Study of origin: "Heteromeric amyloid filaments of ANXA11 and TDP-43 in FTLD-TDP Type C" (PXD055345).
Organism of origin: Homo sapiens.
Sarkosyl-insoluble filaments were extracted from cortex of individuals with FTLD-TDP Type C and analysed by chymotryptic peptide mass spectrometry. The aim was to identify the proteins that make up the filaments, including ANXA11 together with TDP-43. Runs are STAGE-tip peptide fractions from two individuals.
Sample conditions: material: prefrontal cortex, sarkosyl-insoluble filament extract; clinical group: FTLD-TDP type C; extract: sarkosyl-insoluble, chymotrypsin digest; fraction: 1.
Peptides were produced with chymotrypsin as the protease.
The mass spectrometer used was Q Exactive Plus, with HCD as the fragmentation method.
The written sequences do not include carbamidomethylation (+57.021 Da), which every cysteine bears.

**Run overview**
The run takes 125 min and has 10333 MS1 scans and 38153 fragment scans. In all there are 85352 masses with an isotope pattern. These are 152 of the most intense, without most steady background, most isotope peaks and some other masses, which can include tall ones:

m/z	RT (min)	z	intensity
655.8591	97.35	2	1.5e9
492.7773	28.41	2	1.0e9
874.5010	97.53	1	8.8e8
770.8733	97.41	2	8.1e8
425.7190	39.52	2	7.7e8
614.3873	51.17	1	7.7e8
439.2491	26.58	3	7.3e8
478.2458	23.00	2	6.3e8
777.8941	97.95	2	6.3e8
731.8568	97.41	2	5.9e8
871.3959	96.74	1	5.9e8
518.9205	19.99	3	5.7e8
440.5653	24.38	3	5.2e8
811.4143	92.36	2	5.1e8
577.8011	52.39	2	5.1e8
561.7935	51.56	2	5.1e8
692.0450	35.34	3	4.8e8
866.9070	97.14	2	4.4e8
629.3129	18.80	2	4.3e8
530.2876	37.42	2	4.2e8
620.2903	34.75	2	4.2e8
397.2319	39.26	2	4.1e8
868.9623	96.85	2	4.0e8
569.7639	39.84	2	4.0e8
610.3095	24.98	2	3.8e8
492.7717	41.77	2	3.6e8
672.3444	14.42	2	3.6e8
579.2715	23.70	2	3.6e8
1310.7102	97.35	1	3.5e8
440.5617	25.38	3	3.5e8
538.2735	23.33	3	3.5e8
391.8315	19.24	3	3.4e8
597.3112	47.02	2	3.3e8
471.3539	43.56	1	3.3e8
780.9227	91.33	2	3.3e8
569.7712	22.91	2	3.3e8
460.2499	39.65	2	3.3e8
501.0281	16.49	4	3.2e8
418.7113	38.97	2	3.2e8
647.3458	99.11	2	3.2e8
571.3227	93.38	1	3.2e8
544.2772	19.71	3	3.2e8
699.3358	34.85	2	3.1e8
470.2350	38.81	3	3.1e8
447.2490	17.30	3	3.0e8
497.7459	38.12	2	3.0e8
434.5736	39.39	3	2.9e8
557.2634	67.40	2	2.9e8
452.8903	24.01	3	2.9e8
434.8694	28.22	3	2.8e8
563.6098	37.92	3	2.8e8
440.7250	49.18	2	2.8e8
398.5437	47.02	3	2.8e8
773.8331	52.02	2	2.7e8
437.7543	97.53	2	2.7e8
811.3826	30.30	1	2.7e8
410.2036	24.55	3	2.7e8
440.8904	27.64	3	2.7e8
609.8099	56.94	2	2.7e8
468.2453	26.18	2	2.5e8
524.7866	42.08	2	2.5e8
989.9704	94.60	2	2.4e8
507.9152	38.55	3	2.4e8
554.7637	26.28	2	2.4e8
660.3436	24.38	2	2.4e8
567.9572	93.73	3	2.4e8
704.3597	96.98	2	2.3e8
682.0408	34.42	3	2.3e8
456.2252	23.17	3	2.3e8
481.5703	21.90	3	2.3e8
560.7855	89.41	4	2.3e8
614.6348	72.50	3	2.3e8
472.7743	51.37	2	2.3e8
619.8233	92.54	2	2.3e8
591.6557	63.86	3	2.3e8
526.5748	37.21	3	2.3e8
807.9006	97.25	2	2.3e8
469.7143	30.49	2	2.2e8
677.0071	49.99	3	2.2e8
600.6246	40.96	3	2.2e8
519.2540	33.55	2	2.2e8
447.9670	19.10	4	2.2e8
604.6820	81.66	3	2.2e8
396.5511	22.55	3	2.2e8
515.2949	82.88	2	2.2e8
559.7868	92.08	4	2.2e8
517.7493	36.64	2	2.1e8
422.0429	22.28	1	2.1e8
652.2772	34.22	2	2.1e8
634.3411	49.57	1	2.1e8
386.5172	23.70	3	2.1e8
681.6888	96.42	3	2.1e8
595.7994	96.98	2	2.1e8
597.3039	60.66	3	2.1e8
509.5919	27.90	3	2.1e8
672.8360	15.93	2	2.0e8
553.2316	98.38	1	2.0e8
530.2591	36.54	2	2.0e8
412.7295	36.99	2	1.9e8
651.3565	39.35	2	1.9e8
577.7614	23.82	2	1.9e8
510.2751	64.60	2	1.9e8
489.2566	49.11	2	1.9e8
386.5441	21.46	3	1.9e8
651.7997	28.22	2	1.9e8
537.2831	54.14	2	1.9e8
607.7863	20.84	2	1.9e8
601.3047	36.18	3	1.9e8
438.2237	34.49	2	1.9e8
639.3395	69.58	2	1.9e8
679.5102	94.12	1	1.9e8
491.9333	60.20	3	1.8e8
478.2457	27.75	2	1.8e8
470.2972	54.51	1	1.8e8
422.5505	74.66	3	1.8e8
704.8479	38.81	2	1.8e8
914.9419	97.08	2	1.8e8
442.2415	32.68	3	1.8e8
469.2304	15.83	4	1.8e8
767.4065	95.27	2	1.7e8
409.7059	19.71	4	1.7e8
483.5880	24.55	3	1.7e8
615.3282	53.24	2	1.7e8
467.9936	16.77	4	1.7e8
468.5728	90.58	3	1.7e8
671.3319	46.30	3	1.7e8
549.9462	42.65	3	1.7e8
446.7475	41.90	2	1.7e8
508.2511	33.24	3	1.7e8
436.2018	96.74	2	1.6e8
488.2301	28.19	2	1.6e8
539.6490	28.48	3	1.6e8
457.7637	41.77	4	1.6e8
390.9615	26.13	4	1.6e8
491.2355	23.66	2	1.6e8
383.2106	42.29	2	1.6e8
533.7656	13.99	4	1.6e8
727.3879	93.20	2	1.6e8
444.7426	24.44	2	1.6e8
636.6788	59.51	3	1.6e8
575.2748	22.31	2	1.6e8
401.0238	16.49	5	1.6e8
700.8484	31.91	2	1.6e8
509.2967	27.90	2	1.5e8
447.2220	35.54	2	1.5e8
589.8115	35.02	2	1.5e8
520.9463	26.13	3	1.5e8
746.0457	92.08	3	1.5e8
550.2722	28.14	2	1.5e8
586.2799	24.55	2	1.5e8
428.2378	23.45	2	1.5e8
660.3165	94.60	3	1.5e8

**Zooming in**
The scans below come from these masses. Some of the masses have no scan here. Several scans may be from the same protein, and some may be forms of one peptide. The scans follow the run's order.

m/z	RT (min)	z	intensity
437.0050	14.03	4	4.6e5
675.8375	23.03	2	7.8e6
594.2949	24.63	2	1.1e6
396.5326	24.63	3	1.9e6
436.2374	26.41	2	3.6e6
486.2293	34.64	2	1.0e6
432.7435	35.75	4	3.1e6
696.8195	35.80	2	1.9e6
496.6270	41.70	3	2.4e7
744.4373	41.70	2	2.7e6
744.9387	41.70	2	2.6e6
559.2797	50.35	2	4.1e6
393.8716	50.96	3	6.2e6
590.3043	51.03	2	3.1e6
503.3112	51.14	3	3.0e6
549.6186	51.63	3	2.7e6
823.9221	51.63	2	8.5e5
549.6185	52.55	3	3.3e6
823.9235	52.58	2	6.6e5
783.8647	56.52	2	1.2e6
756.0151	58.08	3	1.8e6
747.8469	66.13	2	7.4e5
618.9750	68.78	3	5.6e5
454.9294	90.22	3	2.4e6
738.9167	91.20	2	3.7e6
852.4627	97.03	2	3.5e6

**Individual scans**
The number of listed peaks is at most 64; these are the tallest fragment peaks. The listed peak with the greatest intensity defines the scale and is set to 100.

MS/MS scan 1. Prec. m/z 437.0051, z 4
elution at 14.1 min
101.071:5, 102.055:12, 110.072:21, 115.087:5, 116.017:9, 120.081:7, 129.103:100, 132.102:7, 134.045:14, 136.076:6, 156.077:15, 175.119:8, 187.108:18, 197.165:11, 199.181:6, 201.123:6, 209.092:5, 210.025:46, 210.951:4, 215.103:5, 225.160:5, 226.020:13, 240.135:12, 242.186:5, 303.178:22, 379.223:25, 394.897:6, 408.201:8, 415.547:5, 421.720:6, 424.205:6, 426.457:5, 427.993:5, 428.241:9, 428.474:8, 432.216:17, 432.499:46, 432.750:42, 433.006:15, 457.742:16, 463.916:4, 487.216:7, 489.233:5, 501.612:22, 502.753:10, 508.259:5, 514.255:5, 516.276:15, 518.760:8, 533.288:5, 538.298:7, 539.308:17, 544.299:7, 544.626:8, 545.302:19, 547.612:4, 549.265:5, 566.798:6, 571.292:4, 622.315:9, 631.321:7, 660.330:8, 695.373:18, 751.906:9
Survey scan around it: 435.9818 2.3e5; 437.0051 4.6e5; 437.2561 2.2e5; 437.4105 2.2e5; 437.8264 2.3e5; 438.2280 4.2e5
Interpreted peaks: y1 (175.12), y2 (303.18), y3 (432.22), y4 (545.30), y5 (660.33), y8(2+) (502.75), y9(2+) (566.80), y10(2+) (631.32), y11(2+) (695.37), y11(3+) (463.92), y12(2+) (751.91), y12(3+) (501.61), y13(3+) (539.31), b2 (242.19), y10-18(2+) (622.32), b2-17 (225.16), prec-17(4+) (432.50), imm Q (101.07), imm E (102.06), prec-17(4+) M+1 (432.75)
Proposed sequence: KILKEKSEKDLEQR isolated at M+1 - good, 90%

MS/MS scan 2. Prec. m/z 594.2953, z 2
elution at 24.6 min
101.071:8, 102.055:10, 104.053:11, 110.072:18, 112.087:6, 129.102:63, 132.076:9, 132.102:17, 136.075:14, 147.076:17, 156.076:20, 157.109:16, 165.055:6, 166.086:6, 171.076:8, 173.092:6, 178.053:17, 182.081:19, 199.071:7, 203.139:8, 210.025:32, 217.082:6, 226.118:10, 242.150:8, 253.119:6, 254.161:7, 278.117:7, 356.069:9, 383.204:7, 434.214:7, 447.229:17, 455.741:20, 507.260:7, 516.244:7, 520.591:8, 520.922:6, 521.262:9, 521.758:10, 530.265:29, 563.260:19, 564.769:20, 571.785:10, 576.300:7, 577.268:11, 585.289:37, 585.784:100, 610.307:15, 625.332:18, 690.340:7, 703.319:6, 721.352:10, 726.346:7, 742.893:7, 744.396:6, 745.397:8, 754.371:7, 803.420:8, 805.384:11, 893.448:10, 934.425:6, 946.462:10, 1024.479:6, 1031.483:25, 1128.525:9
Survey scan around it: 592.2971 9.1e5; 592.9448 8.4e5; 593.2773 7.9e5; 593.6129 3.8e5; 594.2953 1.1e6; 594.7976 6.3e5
Interpreted peaks: y1 (147.08), y2 (278.12), y3 (434.21), y4 (563.26), y6 (805.38), y7 (934.43), y8 (1031.48), y8(2+) (516.24), b2 (254.16), b3 (383.20), b5 (625.33), b6 (754.37), b7(2+) (455.74), b8(2+) (521.26), b7-17 (893.45), b7-17(2+) (447.23), b8-17 (1024.48), prec-18(2+) (585.29), prec-17(2+) (585.78), imm Q (101.07), imm E (102.06), imm M (104.05), imm R-17 (112.09)
Proposed sequence: RPELEERMQ - firm, 99%
From: NADH dehydrogenase [ubiquinone] flavoprotein 1, mitochondrial (NDUFV1, P49821)

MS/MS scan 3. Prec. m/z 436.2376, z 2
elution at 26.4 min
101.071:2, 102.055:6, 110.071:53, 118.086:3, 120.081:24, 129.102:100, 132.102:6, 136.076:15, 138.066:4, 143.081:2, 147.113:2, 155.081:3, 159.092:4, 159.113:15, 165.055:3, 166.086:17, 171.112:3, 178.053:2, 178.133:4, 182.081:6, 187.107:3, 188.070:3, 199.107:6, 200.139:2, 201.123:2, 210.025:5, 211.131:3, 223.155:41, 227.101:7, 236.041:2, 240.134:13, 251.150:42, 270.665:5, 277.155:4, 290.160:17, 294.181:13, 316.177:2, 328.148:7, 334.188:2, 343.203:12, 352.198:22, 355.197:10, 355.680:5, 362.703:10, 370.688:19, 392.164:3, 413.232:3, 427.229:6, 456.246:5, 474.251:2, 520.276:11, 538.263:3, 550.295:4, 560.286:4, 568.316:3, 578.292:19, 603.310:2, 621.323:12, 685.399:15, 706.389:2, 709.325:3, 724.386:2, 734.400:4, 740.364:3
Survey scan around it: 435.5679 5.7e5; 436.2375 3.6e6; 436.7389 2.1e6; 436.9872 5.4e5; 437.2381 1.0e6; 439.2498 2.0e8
Interpreted peaks: y1 (166.09), y2 (294.18), y4 (520.28), y5 (621.32), y6 (734.40), b2 (251.15), b3 (352.20), b5 (578.29), b6 (706.39), y2-17 (277.16), y5-18 (603.31), b3-18 (334.19), b5-18 (560.29), a2 (223.16), a5 (550.30), prec-18(2+) (427.23), internal TP-28 (171.11), internal TP (199.11), internal PE (227.10), internal TPE (328.15), internal PEK (355.20), internal TPEK (456.25), imm E (102.06), imm H (110.07), imm F (120.08)
Proposed sequence: HITPEKF - firm, 99%
From: Phosphatidylinositol-3-phosphatase SAC1 (SACM1L, Q9NTJ5)

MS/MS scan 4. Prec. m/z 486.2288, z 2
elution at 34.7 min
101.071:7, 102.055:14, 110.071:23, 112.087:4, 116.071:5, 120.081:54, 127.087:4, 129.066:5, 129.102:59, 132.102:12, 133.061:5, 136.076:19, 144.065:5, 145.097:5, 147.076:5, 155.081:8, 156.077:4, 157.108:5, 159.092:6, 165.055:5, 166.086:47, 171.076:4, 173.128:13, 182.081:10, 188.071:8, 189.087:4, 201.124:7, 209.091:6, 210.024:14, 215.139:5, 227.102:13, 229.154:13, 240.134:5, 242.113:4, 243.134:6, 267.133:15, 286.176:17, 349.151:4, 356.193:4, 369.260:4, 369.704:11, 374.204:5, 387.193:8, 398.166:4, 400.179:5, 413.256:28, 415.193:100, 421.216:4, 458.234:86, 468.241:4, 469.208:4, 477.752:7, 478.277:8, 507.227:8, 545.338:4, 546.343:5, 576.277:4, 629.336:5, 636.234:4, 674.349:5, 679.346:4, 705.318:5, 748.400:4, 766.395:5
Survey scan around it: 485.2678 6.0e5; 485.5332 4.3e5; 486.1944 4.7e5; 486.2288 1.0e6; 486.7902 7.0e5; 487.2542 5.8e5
Interpreted peaks: y1 (166.09), y2 (267.13), b4 (374.20), b6 (576.28), b7 (705.32), b4-18 (356.19), a2 (147.08), imm E (102.06), imm F (120.08)
Proposed sequence: SSKAMAETF - tentative, 60%
From: Nuclease EXOG, mitochondrial (EXOG, Q9Y2C4), if the peptide is right

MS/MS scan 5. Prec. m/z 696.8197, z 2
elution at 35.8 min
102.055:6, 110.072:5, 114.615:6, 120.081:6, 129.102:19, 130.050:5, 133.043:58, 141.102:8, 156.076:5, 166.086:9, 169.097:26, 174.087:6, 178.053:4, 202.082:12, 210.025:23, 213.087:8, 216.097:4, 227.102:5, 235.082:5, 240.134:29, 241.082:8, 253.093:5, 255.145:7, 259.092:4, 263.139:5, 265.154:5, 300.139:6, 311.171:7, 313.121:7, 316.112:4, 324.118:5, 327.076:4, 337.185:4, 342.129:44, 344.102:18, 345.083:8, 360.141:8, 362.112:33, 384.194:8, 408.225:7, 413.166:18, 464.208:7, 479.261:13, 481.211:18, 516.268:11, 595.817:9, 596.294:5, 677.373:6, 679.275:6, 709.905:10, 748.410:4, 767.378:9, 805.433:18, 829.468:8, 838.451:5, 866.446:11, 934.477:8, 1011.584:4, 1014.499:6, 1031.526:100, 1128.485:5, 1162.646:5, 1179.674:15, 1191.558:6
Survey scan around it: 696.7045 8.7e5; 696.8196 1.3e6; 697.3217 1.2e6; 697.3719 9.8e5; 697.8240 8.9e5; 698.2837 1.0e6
Interpreted peaks: y1 (166.09), y2 (265.15), y5 (677.37), y6 (748.41), y7 (805.43), y8 (934.48), y9 (1031.53), y9(2+) (516.27), y10 (1191.56), b2 (202.08), b3 (362.11), b10 (1128.49), y9-17 (1014.50), b3-18 (344.10), b3-17 (345.08), a2 (174.09), imm E (102.06), imm F (120.08), imm C(cam) (133.04)
Proposed sequence: NSCPEGARQQVF - firm, 99%
From: Ubiquitin-protein ligase E3C (UBE3C, Q15386)

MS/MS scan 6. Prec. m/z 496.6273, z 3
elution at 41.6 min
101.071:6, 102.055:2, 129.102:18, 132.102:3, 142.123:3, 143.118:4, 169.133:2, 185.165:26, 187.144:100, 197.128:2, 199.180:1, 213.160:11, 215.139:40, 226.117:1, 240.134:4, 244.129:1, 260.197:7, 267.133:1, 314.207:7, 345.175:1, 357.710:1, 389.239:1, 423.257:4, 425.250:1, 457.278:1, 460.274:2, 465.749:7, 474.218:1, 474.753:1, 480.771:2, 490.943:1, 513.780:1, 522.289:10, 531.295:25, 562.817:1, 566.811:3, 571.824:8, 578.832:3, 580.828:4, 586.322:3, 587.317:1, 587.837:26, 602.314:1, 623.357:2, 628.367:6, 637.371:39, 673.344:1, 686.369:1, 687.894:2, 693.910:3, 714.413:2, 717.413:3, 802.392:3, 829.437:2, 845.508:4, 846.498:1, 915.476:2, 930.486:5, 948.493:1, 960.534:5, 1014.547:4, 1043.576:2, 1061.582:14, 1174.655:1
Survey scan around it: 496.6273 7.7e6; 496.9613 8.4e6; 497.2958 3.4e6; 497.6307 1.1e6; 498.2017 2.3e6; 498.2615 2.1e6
Interpreted peaks: y1 (132.10), y2 (260.20), y3 (389.24), y4 (460.27), y6 (717.41), y7 (845.51), y7(2+) (423.26), y8 (960.53), y8(2+) (480.77), y9 (1061.58), y9(2+) (531.30), y10(2+) (587.84), y11(2+) (637.37), y11(3+) (425.25), y12(2+) (693.91), b2 (215.14), b3 (314.21), y9-18 (1043.58), y9-18(2+) (522.29), y10-18(2+) (578.83), y11-18(2+) (628.37), b2-18 (197.13), a2 (187.14), internal LV-28 (185.17), internal LV (213.16), internal DK (244.13), internal TDK (345.18), internal KEKA (457.28), internal TDKE (474.22), imm E (102.06)
Proposed sequence: TLVITDKEKAEKL - firm, 99%
From: Large ribosomal subunit protein eL38 (RPL38, P63173)

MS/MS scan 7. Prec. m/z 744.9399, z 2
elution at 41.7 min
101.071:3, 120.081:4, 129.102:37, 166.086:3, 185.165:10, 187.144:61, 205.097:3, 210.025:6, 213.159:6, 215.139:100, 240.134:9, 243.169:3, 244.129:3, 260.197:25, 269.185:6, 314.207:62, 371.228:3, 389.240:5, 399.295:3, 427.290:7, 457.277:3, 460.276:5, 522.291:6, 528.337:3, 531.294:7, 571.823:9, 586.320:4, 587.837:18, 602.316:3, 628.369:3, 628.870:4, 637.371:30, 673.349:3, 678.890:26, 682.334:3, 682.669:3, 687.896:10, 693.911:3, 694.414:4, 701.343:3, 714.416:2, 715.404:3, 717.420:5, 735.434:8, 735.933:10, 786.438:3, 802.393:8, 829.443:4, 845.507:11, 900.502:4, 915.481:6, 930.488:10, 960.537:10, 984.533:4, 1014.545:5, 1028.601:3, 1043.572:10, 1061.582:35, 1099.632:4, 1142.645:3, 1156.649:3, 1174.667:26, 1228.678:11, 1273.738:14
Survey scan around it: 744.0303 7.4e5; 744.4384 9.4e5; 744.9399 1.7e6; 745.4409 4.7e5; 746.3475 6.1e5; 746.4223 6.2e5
Interpreted peaks: y2 (260.20), y3 (389.24), y4 (460.28), y6 (717.42), y7 (845.51), y8 (960.54), y9 (1061.58), y9(2+) (531.29), y10 (1174.67), y10(2+) (587.84), y11 (1273.74), y11(2+) (637.37), y12(2+) (693.91), b2 (215.14), b3 (314.21), b4 (427.29), b5 (528.34), b8 (900.50), b9 (1028.60), b10 (1099.63), b11 (1228.68), b12(2+) (678.89), y2-17 (243.17), y3-18 (371.23), y9-18 (1043.57), y9-18(2+) (522.29), y10-18 (1156.65), y11-18(2+) (628.37), a2 (187.14), a4 (399.30), prec-18(2+) (735.43), internal LV-28 (185.17), internal LV (213.16), internal DK (244.13), internal KEKA (457.28), y11-18(2+) M+1 (628.87), y12(2+) M+1 (694.41), prec-18(2+) M+1 (735.93)
Proposed sequence: TLVITDKEKAEKL isolated at M+1 - firm, 99%
From: Large ribosomal subunit protein eL38 (RPL38, P63173)

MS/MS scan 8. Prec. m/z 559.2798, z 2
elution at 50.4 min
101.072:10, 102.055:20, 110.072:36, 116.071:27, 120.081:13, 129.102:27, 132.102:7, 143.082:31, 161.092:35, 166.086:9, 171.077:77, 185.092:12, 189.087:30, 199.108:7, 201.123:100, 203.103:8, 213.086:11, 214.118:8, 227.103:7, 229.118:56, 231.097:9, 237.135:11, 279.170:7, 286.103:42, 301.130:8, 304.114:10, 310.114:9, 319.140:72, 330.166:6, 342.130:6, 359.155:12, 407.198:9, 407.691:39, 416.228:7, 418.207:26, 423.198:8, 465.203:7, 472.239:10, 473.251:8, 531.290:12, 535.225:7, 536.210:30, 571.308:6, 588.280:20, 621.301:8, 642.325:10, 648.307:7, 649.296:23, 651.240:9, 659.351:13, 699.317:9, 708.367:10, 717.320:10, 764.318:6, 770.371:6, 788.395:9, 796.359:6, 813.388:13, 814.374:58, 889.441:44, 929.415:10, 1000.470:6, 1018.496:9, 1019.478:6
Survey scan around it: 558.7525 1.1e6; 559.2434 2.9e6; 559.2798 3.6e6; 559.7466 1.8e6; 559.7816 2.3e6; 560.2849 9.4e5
Interpreted peaks: y2 (319.14), y3 (418.21), y4 (531.29), y5 (659.35), y6 (788.40), y7 (889.44), b2 (229.12), b3 (330.17), y2-18 (301.13), y5-17 (642.33), y8-18 (1000.47), a2 (201.12), internal TEQ (359.16), internal TEQI (472.24), imm Q (101.07), imm E (102.06), imm H (110.07)
Proposed sequence: VETEQIVHY - firm, 99%
From: Phosphatidylinositol-3-phosphatase SAC1 (SACM1L, Q9NTJ5)

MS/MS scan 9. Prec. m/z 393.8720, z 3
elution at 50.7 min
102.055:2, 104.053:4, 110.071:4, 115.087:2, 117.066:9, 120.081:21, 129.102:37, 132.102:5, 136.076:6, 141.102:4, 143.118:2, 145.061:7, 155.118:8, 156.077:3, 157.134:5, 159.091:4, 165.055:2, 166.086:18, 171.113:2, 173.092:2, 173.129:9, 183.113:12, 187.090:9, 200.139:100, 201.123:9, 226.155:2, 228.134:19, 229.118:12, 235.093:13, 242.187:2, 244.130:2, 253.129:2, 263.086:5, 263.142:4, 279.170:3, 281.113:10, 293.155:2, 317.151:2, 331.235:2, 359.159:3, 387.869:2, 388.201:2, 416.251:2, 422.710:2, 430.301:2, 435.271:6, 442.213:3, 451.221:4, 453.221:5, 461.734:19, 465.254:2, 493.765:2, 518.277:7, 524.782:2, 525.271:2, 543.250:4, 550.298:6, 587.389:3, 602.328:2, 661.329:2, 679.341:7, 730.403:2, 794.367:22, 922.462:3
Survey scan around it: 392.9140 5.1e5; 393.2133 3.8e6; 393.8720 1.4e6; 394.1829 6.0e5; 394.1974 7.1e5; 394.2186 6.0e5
Interpreted peaks: y1 (166.09), y2 (279.17), y3 (435.27), y4 (550.30), y5 (679.34), y6 (794.37), y7 (922.46), y7(2+) (461.73), y8(2+) (518.28), b2 (145.06), b8(2+) (451.22), y5-18 (661.33), y7-17(2+) (453.22), b8-18(2+) (442.21), a2 (117.07), prec-18(3+) (387.87), imm E (102.06), imm F (120.08), prec-18(3+) M+1 (388.20)
Proposed sequence: GSLKDEDRIF - firm, 99%
From: NADH dehydrogenase [ubiquinone] flavoprotein 1, mitochondrial (NDUFV1, P49821)

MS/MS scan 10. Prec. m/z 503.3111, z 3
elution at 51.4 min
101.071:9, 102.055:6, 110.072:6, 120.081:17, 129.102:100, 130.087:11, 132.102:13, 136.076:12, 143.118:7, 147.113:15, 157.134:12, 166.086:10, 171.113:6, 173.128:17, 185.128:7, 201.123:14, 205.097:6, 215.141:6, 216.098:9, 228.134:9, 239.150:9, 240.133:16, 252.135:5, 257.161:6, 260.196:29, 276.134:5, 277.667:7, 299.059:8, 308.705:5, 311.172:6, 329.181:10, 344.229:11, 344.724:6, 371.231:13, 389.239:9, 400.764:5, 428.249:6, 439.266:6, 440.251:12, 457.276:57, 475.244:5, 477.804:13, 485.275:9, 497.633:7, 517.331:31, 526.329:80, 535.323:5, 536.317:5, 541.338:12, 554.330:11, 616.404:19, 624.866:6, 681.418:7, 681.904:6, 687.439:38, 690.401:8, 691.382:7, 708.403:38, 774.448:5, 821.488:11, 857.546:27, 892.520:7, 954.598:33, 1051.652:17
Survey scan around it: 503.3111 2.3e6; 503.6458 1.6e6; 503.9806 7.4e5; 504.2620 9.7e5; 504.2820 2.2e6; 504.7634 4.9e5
Interpreted peaks: y1 (147.11), y2 (260.20), y3 (389.24), y4 (517.33), y5 (616.40), y5(2+) (308.71), y6 (687.44), y7(2+) (400.76), y8 (857.55), y9 (954.60), y9(2+) (477.80), y10 (1051.65), y10(2+) (526.33), b2 (257.16), b4 (457.28), b5 (554.33), b5(2+) (277.67), b7 (708.40), b8 (821.49), b9 (892.52), b12(2+) (624.87), b13(2+) (681.42), y1-18 (129.10), y1-17 (130.09), y3-18 (371.23), y13-17(2+) (681.90), b2-18 (239.15), b2-17 (240.13), b2-18(2+) (120.08), b4-18 (439.27), b4-17 (440.25), b5-18 (536.32), b7-17 (691.38), prec-17(3+) (497.63), internal GL-28 (143.12), internal LA-28 (157.13), internal GL (171.11), internal SL-28 (173.13), internal LA (185.13), internal SL (201.12), internal QS (216.10), internal PPG (252.14), internal QSL-18 (311.17), internal QSL (329.18), internal AVKE (428.25), internal PPGLAV (535.32), imm Q (101.07), imm E (102.06)
Proposed sequence: KQSLPPGLAVKELK - firm, 99%
From: Large ribosomal subunit protein eL38 (RPL38, P63173)

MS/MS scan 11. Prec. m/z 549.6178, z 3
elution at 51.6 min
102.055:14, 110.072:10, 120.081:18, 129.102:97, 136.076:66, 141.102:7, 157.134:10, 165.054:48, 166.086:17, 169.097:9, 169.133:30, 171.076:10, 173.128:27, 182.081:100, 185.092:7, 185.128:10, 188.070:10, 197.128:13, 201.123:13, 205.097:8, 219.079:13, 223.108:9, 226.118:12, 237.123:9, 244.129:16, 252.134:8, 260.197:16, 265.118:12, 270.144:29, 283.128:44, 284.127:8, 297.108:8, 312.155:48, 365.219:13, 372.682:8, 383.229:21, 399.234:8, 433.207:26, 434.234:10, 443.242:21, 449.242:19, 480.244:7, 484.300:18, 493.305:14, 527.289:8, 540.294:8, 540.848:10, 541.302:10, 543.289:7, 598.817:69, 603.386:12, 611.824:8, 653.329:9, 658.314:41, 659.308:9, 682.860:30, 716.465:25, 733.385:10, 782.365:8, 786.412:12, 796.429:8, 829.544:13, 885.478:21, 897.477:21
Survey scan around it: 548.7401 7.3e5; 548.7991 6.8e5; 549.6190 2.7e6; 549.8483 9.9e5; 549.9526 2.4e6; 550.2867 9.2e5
Interpreted peaks: y1 (182.08), y2 (283.13), b3 (399.23), b5 (543.29), b6 (658.31), b7 (786.41), b8 (885.48), b8(2+) (443.24), b10(2+) (541.30), b11(2+) (598.82), b13(2+) (682.86), b14(2+) (733.39), y2-18 (265.12), y4-18 (433.21), b8-18(2+) (434.23), internal PAT-18 (252.13), internal PAT (270.14), internal PVD (312.16), internal PVDPA (480.24), imm E (102.06), imm Y (136.08)
Proposed sequence: RIEGSDKVPVDPATY - firm, 99%
From: Gelsolin (GSN, Q3SX14, Bos taurus), a common contaminant

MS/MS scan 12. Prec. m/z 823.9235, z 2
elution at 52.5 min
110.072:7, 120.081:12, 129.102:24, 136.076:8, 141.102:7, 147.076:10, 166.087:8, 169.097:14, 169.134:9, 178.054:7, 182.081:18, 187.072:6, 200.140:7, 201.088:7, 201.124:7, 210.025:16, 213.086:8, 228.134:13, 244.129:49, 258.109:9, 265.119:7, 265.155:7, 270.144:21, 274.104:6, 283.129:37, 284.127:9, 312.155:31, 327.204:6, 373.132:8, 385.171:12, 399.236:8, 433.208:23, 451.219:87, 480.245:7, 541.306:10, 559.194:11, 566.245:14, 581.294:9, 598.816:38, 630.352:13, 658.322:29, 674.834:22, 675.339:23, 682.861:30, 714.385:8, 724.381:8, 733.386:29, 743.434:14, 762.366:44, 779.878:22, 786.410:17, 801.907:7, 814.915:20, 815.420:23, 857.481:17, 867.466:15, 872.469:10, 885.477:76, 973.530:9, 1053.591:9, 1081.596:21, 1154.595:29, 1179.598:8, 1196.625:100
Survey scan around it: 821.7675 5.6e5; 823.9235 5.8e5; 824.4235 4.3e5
The same neutral mass as scan 11, at another charge. Shared peaks include that scan's b7, b8, b10(2+), b11(2+), b13(2+), b14(2+), y1 and y2.
Interpreted peaks: y1 (182.08), y2 (283.13), y4 (451.22), y5 (566.25), y7 (762.37), b3 (399.24), b7 (786.41), b8 (885.48), b10 (1081.60), b10(2+) (541.31), b11 (1196.63), b11(2+) (598.82), b13(2+) (682.86), b14(2+) (733.39), y2-18 (265.12), y4-18 (433.21), b8-18 (867.47), b11-17 (1179.60), b14-18(2+) (724.38), a8 (857.48), prec-18(2+) (814.92), internal PA-28 (141.10), internal PA (169.10), internal EG (187.07), internal DP (213.09), internal DK (244.13), internal PAT (270.14), internal EGS (274.10), internal PVD (312.16), internal DPAT (385.17), internal PVDPA (480.25), internal PVDPAT (581.29), imm Y (136.08), prec-18(2+) M+1 (815.42)
Proposed sequence: RIEGSDKVPVDPATY - firm, 99%
From: Gelsolin (GSN, Q3SX14, Bos taurus), a common contaminant

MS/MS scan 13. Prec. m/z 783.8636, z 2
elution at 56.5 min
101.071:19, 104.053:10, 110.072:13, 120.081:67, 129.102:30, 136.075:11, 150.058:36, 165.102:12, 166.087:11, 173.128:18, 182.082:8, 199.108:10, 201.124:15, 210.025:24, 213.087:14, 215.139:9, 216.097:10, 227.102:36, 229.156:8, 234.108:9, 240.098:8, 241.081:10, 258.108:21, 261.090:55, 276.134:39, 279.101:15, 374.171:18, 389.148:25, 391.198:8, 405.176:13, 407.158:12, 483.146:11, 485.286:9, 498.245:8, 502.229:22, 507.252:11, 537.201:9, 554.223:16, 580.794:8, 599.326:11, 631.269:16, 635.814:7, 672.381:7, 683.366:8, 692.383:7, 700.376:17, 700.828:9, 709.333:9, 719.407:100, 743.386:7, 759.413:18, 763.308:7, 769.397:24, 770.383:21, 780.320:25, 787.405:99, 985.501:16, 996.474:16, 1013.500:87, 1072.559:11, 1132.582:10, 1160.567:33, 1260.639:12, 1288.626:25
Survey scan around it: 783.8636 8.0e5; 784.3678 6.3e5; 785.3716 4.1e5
Interpreted peaks: y1 (150.06), y2 (279.10), y3 (407.16), y4 (554.22), y6 (780.32), b4 (485.29), b5 (599.33), b6 (700.38), b7 (787.41), b9 (1013.50), b9(2+) (507.25), b10 (1160.57), b10(2+) (580.79), b11 (1288.63), b12(2+) (709.33), y2-18 (261.09), y3-18 (389.15), y4-17 (537.20), y6-17 (763.31), b7-18 (769.40), b7-17 (770.38), b9-17 (996.47), b9-18(2+) (498.25), b11-18(2+) (635.81), b12-17(2+) (700.83), a1 (101.07), a6 (672.38), a7 (759.41), a9 (985.50), a11 (1260.64), internal LS-28 (173.13), internal PE-28 (199.11), internal LS (201.12), internal NT (216.10), internal PE (227.10), internal QE-18 (240.10), internal QE (258.11), internal FQ (276.13), internal PEF (374.17), internal EFQ (405.18), internal PEFQ (502.23), internal PEFQE (631.27), imm M (104.05), imm F (120.08)
Proposed sequence: QRLSNTSPEFQEM - firm, 99%
From: Phosphatidylinositol-3-phosphatase SAC1 (SACM1L, Q9NTJ5)

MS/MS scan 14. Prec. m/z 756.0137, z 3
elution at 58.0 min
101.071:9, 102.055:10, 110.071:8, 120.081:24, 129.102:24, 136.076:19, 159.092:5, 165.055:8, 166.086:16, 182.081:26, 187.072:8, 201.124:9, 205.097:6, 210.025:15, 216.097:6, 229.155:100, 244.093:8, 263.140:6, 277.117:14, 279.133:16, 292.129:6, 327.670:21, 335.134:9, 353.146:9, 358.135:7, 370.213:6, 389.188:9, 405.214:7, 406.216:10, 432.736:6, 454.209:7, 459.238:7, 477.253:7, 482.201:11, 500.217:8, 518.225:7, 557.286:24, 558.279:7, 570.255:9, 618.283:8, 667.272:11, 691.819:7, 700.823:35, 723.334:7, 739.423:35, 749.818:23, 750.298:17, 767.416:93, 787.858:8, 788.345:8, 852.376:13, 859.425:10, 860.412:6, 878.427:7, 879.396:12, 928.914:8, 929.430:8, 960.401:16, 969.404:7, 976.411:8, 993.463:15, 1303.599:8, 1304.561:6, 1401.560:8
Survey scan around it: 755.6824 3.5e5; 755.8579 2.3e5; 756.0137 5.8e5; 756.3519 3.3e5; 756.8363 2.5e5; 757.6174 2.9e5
Interpreted peaks: y2 (229.16), b8 (859.43), b13(2+) (723.33), b14(2+) (787.86), b15(2+) (852.38), b17(2+) (969.40), b17-18(2+) (960.40), imm E (102.06), imm H (110.07)
Proposed sequence: NISGHVNHPCTVEEEM[Oxidation]SVPL isolated at M+1 - good, 90%
From: NADH dehydrogenase [ubiquinone] flavoprotein 1, mitochondrial (NDUFV1, P49821)

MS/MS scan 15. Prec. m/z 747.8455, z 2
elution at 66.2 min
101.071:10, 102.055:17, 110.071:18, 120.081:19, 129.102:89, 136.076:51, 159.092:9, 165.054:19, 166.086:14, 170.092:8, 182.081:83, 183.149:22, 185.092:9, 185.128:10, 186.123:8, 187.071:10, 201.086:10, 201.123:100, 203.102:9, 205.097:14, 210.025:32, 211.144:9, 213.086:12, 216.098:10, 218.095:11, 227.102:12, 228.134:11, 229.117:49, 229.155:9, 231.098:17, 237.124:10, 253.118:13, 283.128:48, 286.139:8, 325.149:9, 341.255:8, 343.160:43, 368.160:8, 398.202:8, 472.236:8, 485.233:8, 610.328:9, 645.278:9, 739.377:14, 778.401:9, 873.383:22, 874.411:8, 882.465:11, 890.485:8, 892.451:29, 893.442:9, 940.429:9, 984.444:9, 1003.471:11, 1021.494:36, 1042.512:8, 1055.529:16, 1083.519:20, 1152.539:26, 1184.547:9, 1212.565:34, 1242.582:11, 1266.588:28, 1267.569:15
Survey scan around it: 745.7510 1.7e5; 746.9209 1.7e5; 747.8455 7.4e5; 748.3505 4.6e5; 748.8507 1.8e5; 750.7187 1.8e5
Interpreted peaks: y1 (182.08), y2 (283.13), y6 (778.40), y7 (892.45), y8 (1021.49), y9 (1152.54), b2 (229.12), b3 (343.16), b7 (873.38), b9 (1083.52), b10 (1212.57), b3-18 (325.15), a2 (201.12), a9 (1055.53), internal PI-28 (183.15), internal ET-28 (203.10), internal PI (211.14), internal ET-18 (213.09), internal LN (228.13), internal ET (231.10), imm E (102.06), imm Y (136.08)
Proposed sequence: DLNMENRPIETY - firm, 99%
From: Serine/threonine-protein phosphatase 2A 55 kDa regulatory subunit B beta isoform (PPP2R2B, Q00005)

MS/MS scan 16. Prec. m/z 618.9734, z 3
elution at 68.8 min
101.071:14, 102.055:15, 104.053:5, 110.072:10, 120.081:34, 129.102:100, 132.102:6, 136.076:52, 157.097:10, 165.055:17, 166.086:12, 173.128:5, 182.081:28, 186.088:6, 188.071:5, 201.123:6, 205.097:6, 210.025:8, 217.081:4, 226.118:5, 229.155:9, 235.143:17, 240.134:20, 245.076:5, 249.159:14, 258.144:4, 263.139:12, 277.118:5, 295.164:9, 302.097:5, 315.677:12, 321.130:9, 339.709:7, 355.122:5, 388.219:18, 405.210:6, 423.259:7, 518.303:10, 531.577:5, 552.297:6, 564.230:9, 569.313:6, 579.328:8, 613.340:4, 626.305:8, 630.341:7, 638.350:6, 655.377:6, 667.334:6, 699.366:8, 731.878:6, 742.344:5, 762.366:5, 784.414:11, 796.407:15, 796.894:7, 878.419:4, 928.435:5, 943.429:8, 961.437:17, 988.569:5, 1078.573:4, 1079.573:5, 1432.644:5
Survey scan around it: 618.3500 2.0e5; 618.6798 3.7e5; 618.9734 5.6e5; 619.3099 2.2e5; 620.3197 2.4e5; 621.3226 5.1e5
Interpreted peaks: y1 (182.08), y2 (295.16), y3 (423.26), y4 (552.30), y5 (699.37), y7 (943.43), y14(2+) (878.42), b2 (157.10), b6 (655.38), b7 (784.41), b12 (1432.64), b6-17 (638.35), a2 (129.10), internal GQ (186.09), internal DE-28 (217.08), internal EK-18 (240.13), internal DE (245.08), internal EK (258.14), internal EF (277.12), internal FEK (405.21), imm Q (101.07), imm E (102.06), imm F (120.08), imm Y (136.08)
Proposed sequence: VGQKLEEQDEFEKIY - firm, 99%
From: Phosphatidylinositol-3-phosphatase SAC1 (SACM1L, Q9NTJ5)

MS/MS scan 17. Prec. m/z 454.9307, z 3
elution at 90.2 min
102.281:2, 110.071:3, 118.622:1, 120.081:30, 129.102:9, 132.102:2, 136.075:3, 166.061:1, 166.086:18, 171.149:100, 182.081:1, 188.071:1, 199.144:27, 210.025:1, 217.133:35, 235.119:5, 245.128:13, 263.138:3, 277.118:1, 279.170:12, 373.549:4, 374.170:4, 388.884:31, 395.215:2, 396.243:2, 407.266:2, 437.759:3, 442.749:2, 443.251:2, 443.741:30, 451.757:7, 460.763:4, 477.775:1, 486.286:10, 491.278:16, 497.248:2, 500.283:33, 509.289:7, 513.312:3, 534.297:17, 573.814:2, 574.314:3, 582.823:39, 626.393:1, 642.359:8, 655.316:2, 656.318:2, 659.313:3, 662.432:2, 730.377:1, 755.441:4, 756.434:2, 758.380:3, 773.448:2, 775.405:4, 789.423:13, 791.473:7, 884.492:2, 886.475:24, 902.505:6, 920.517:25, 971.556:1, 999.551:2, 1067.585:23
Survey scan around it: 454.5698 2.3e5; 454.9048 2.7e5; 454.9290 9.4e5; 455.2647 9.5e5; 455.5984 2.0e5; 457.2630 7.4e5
Interpreted peaks: y1 (166.09), y2 (279.17), y3 (407.27), y5 (662.43), y6 (791.47), y6(2+) (396.24), y7 (920.52), y7(2+) (460.76), y8 (1067.59), y8(2+) (534.30), y9(2+) (582.82), y9(3+) (388.88), b2 (199.14), y7-18 (902.51), y7-18(2+) (451.76), y9-18(2+) (573.81), y9-17(2+) (574.31), a2 (171.15), internal PF-28 (217.13), internal PF (245.13), internal FE (277.12), internal PFE (374.17), internal ERVK (513.31), internal PFEER (659.31), internal PFEERV (758.38), imm F (120.08)
Proposed sequence: VVPFEERVKIF - firm, 99%
From: Ubiquitin-protein ligase E3C (UBE3C, Q15386)

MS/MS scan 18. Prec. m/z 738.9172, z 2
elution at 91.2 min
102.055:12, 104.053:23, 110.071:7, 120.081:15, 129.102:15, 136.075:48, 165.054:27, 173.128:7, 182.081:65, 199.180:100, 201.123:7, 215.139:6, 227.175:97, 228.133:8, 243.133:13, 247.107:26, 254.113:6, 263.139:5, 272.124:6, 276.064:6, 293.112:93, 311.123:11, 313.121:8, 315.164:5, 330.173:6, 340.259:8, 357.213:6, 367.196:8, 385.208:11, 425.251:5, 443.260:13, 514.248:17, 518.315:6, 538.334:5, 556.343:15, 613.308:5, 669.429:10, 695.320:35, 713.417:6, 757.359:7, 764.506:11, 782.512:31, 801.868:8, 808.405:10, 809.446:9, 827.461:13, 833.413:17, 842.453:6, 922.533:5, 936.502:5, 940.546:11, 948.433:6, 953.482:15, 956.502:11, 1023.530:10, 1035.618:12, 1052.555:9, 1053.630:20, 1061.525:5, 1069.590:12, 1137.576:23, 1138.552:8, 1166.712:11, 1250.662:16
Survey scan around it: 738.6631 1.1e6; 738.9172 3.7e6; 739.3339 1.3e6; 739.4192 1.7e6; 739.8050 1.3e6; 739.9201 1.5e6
Interpreted peaks: y1 (182.08), y2 (311.12), y6 (695.32), y7 (808.41), y8 (936.50), y9 (1023.53), y10 (1137.58), y11 (1250.66), b2 (227.18), b3 (340.26), b6 (669.43), b7 (782.51), b10 (1053.63), b11 (1166.71), y2-18 (293.11), b7-18 (764.51), b10-18 (1035.62), b10-18(2+) (518.32), a2 (199.18), internal SI-28 (173.13), internal SI (201.12), internal IE-28 (215.14), internal IN (228.13), internal IE (243.13), internal PSS-18 (254.11), internal PSS (272.12), internal INS (315.16), internal LPSS (385.21), internal INSK (443.26), internal PSSIE (514.25), imm E (102.06), imm Y (136.08)
Proposed sequence: LLINSKLPSSIEY - firm, 99%
From: Ubiquitin-protein ligase E3C (UBE3C, Q15386)

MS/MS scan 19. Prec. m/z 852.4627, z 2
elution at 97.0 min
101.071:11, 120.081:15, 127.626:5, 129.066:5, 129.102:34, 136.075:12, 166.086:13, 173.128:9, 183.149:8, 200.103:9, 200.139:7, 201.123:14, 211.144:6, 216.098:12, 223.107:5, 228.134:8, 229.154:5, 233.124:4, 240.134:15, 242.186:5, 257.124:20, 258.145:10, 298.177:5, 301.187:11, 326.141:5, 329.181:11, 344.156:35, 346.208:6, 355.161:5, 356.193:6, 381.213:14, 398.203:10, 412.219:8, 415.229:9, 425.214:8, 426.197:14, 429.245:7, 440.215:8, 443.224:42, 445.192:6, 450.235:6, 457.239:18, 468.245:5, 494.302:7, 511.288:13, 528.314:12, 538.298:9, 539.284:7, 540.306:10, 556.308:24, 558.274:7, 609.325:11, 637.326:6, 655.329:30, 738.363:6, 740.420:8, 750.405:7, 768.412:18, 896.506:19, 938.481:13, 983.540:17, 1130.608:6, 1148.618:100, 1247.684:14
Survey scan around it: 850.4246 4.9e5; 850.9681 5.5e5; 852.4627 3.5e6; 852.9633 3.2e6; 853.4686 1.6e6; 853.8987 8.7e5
Interpreted peaks: y1 (166.09), y3 (381.21), y5 (609.33), y6 (738.36), y8 (938.48), y10 (1148.62), y11 (1247.68), b2 (201.12), b3 (258.15), b4 (329.18), b5 (457.24), b6 (556.31), y10-18 (1130.61), b3-18 (240.13), b5-17 (440.22), b6-18 (538.30), b6-17 (539.28), a2 (173.13), a4 (301.19), a5 (429.25), a6 (528.31), internal SGA (216.10), internal GAQ (257.12), internal PIS (298.18), internal SGAQ (344.16), internal GAQV (356.19), internal SLED (445.19), internal PISLED (655.33), imm Q (101.07), imm F (120.08)
Proposed sequence: ISGAQVPISLEDLKSF - firm, 99%
From: Ubiquitin-protein ligase E3C (UBE3C, Q15386)

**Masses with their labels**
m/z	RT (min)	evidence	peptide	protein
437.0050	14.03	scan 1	KILKEKSEKDLEQR isolated at M+1	-
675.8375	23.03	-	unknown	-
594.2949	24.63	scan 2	RPELEERMQ	NDUFV1
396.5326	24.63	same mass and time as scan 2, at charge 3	RPELEERMQ	NDUFV1
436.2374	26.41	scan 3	HITPEKF	SACM1L
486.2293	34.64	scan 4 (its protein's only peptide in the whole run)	SSKAMAETF (uncertain)	EXOG, if the peptide is right (rests on one peptide)
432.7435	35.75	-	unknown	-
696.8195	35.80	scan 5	NSCPEGARQQVF	UBE3C
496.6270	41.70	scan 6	TLVITDKEKAEKL	RPL38
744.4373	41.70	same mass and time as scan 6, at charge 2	TLVITDKEKAEKL	RPL38
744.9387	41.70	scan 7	TLVITDKEKAEKL isolated at M+1	RPL38
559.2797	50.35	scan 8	VETEQIVHY	SACM1L
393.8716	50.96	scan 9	GSLKDEDRIF	NDUFV1
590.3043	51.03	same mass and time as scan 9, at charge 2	GSLKDEDRIF	NDUFV1
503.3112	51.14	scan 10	KQSLPPGLAVKELK	RPL38
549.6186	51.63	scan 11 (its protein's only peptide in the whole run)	RIEGSDKVPVDPATY	GSN of Bos taurus, a contaminant (rests on one peptide)
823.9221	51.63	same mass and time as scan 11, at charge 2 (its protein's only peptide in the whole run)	RIEGSDKVPVDPATY	GSN of Bos taurus, a contaminant (rests on one peptide)
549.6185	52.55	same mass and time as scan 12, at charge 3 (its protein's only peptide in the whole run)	RIEGSDKVPVDPATY	GSN of Bos taurus, a contaminant (rests on one peptide)
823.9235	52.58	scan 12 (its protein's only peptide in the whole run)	RIEGSDKVPVDPATY	GSN of Bos taurus, a contaminant (rests on one peptide)
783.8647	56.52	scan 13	QRLSNTSPEFQEM	SACM1L
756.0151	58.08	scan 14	NISGHVNHPCTVEEEM[Oxidation]SVPL isolated at M+1	NDUFV1
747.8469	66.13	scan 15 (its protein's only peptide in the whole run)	DLNMENRPIETY	PPP2R2B (rests on one peptide)
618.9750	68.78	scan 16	VGQKLEEQDEFEKIY	SACM1L
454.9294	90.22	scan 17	VVPFEERVKIF	UBE3C
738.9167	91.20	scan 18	LLINSKLPSSIEY	UBE3C
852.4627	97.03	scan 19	ISGAQVPISLEDLKSF	UBE3C

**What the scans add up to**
- Scans 2, 9 and 14: 3 peptides of NADH dehydrogenase [ubiquinone] flavoprotein 1, mitochondrial (NDUFV1, P49821). These scans cover residues 33-42, 277-296 and 443-451 of its 464 residues.
- Scans 3, 8, 13 and 16: 4 peptides of Phosphatidylinositol-3-phosphatase SAC1 (SACM1L, Q9NTJ5). These scans cover residues 12-18, 144-156, 238-246 and 420-434 of its 587 residues.
- Scans 5, 17, 18 and 19: 4 peptides of Ubiquitin-protein ligase E3C (UBE3C, Q15386). These scans cover residues 213-225, 250-261, 692-702 and 964-979 of its 1083 residues.
- Scans 6, 7 and 10: 2 peptides of Large ribosomal subunit protein eL38 (RPL38, P63173). These scans cover residues 44-70 of its 70 residues.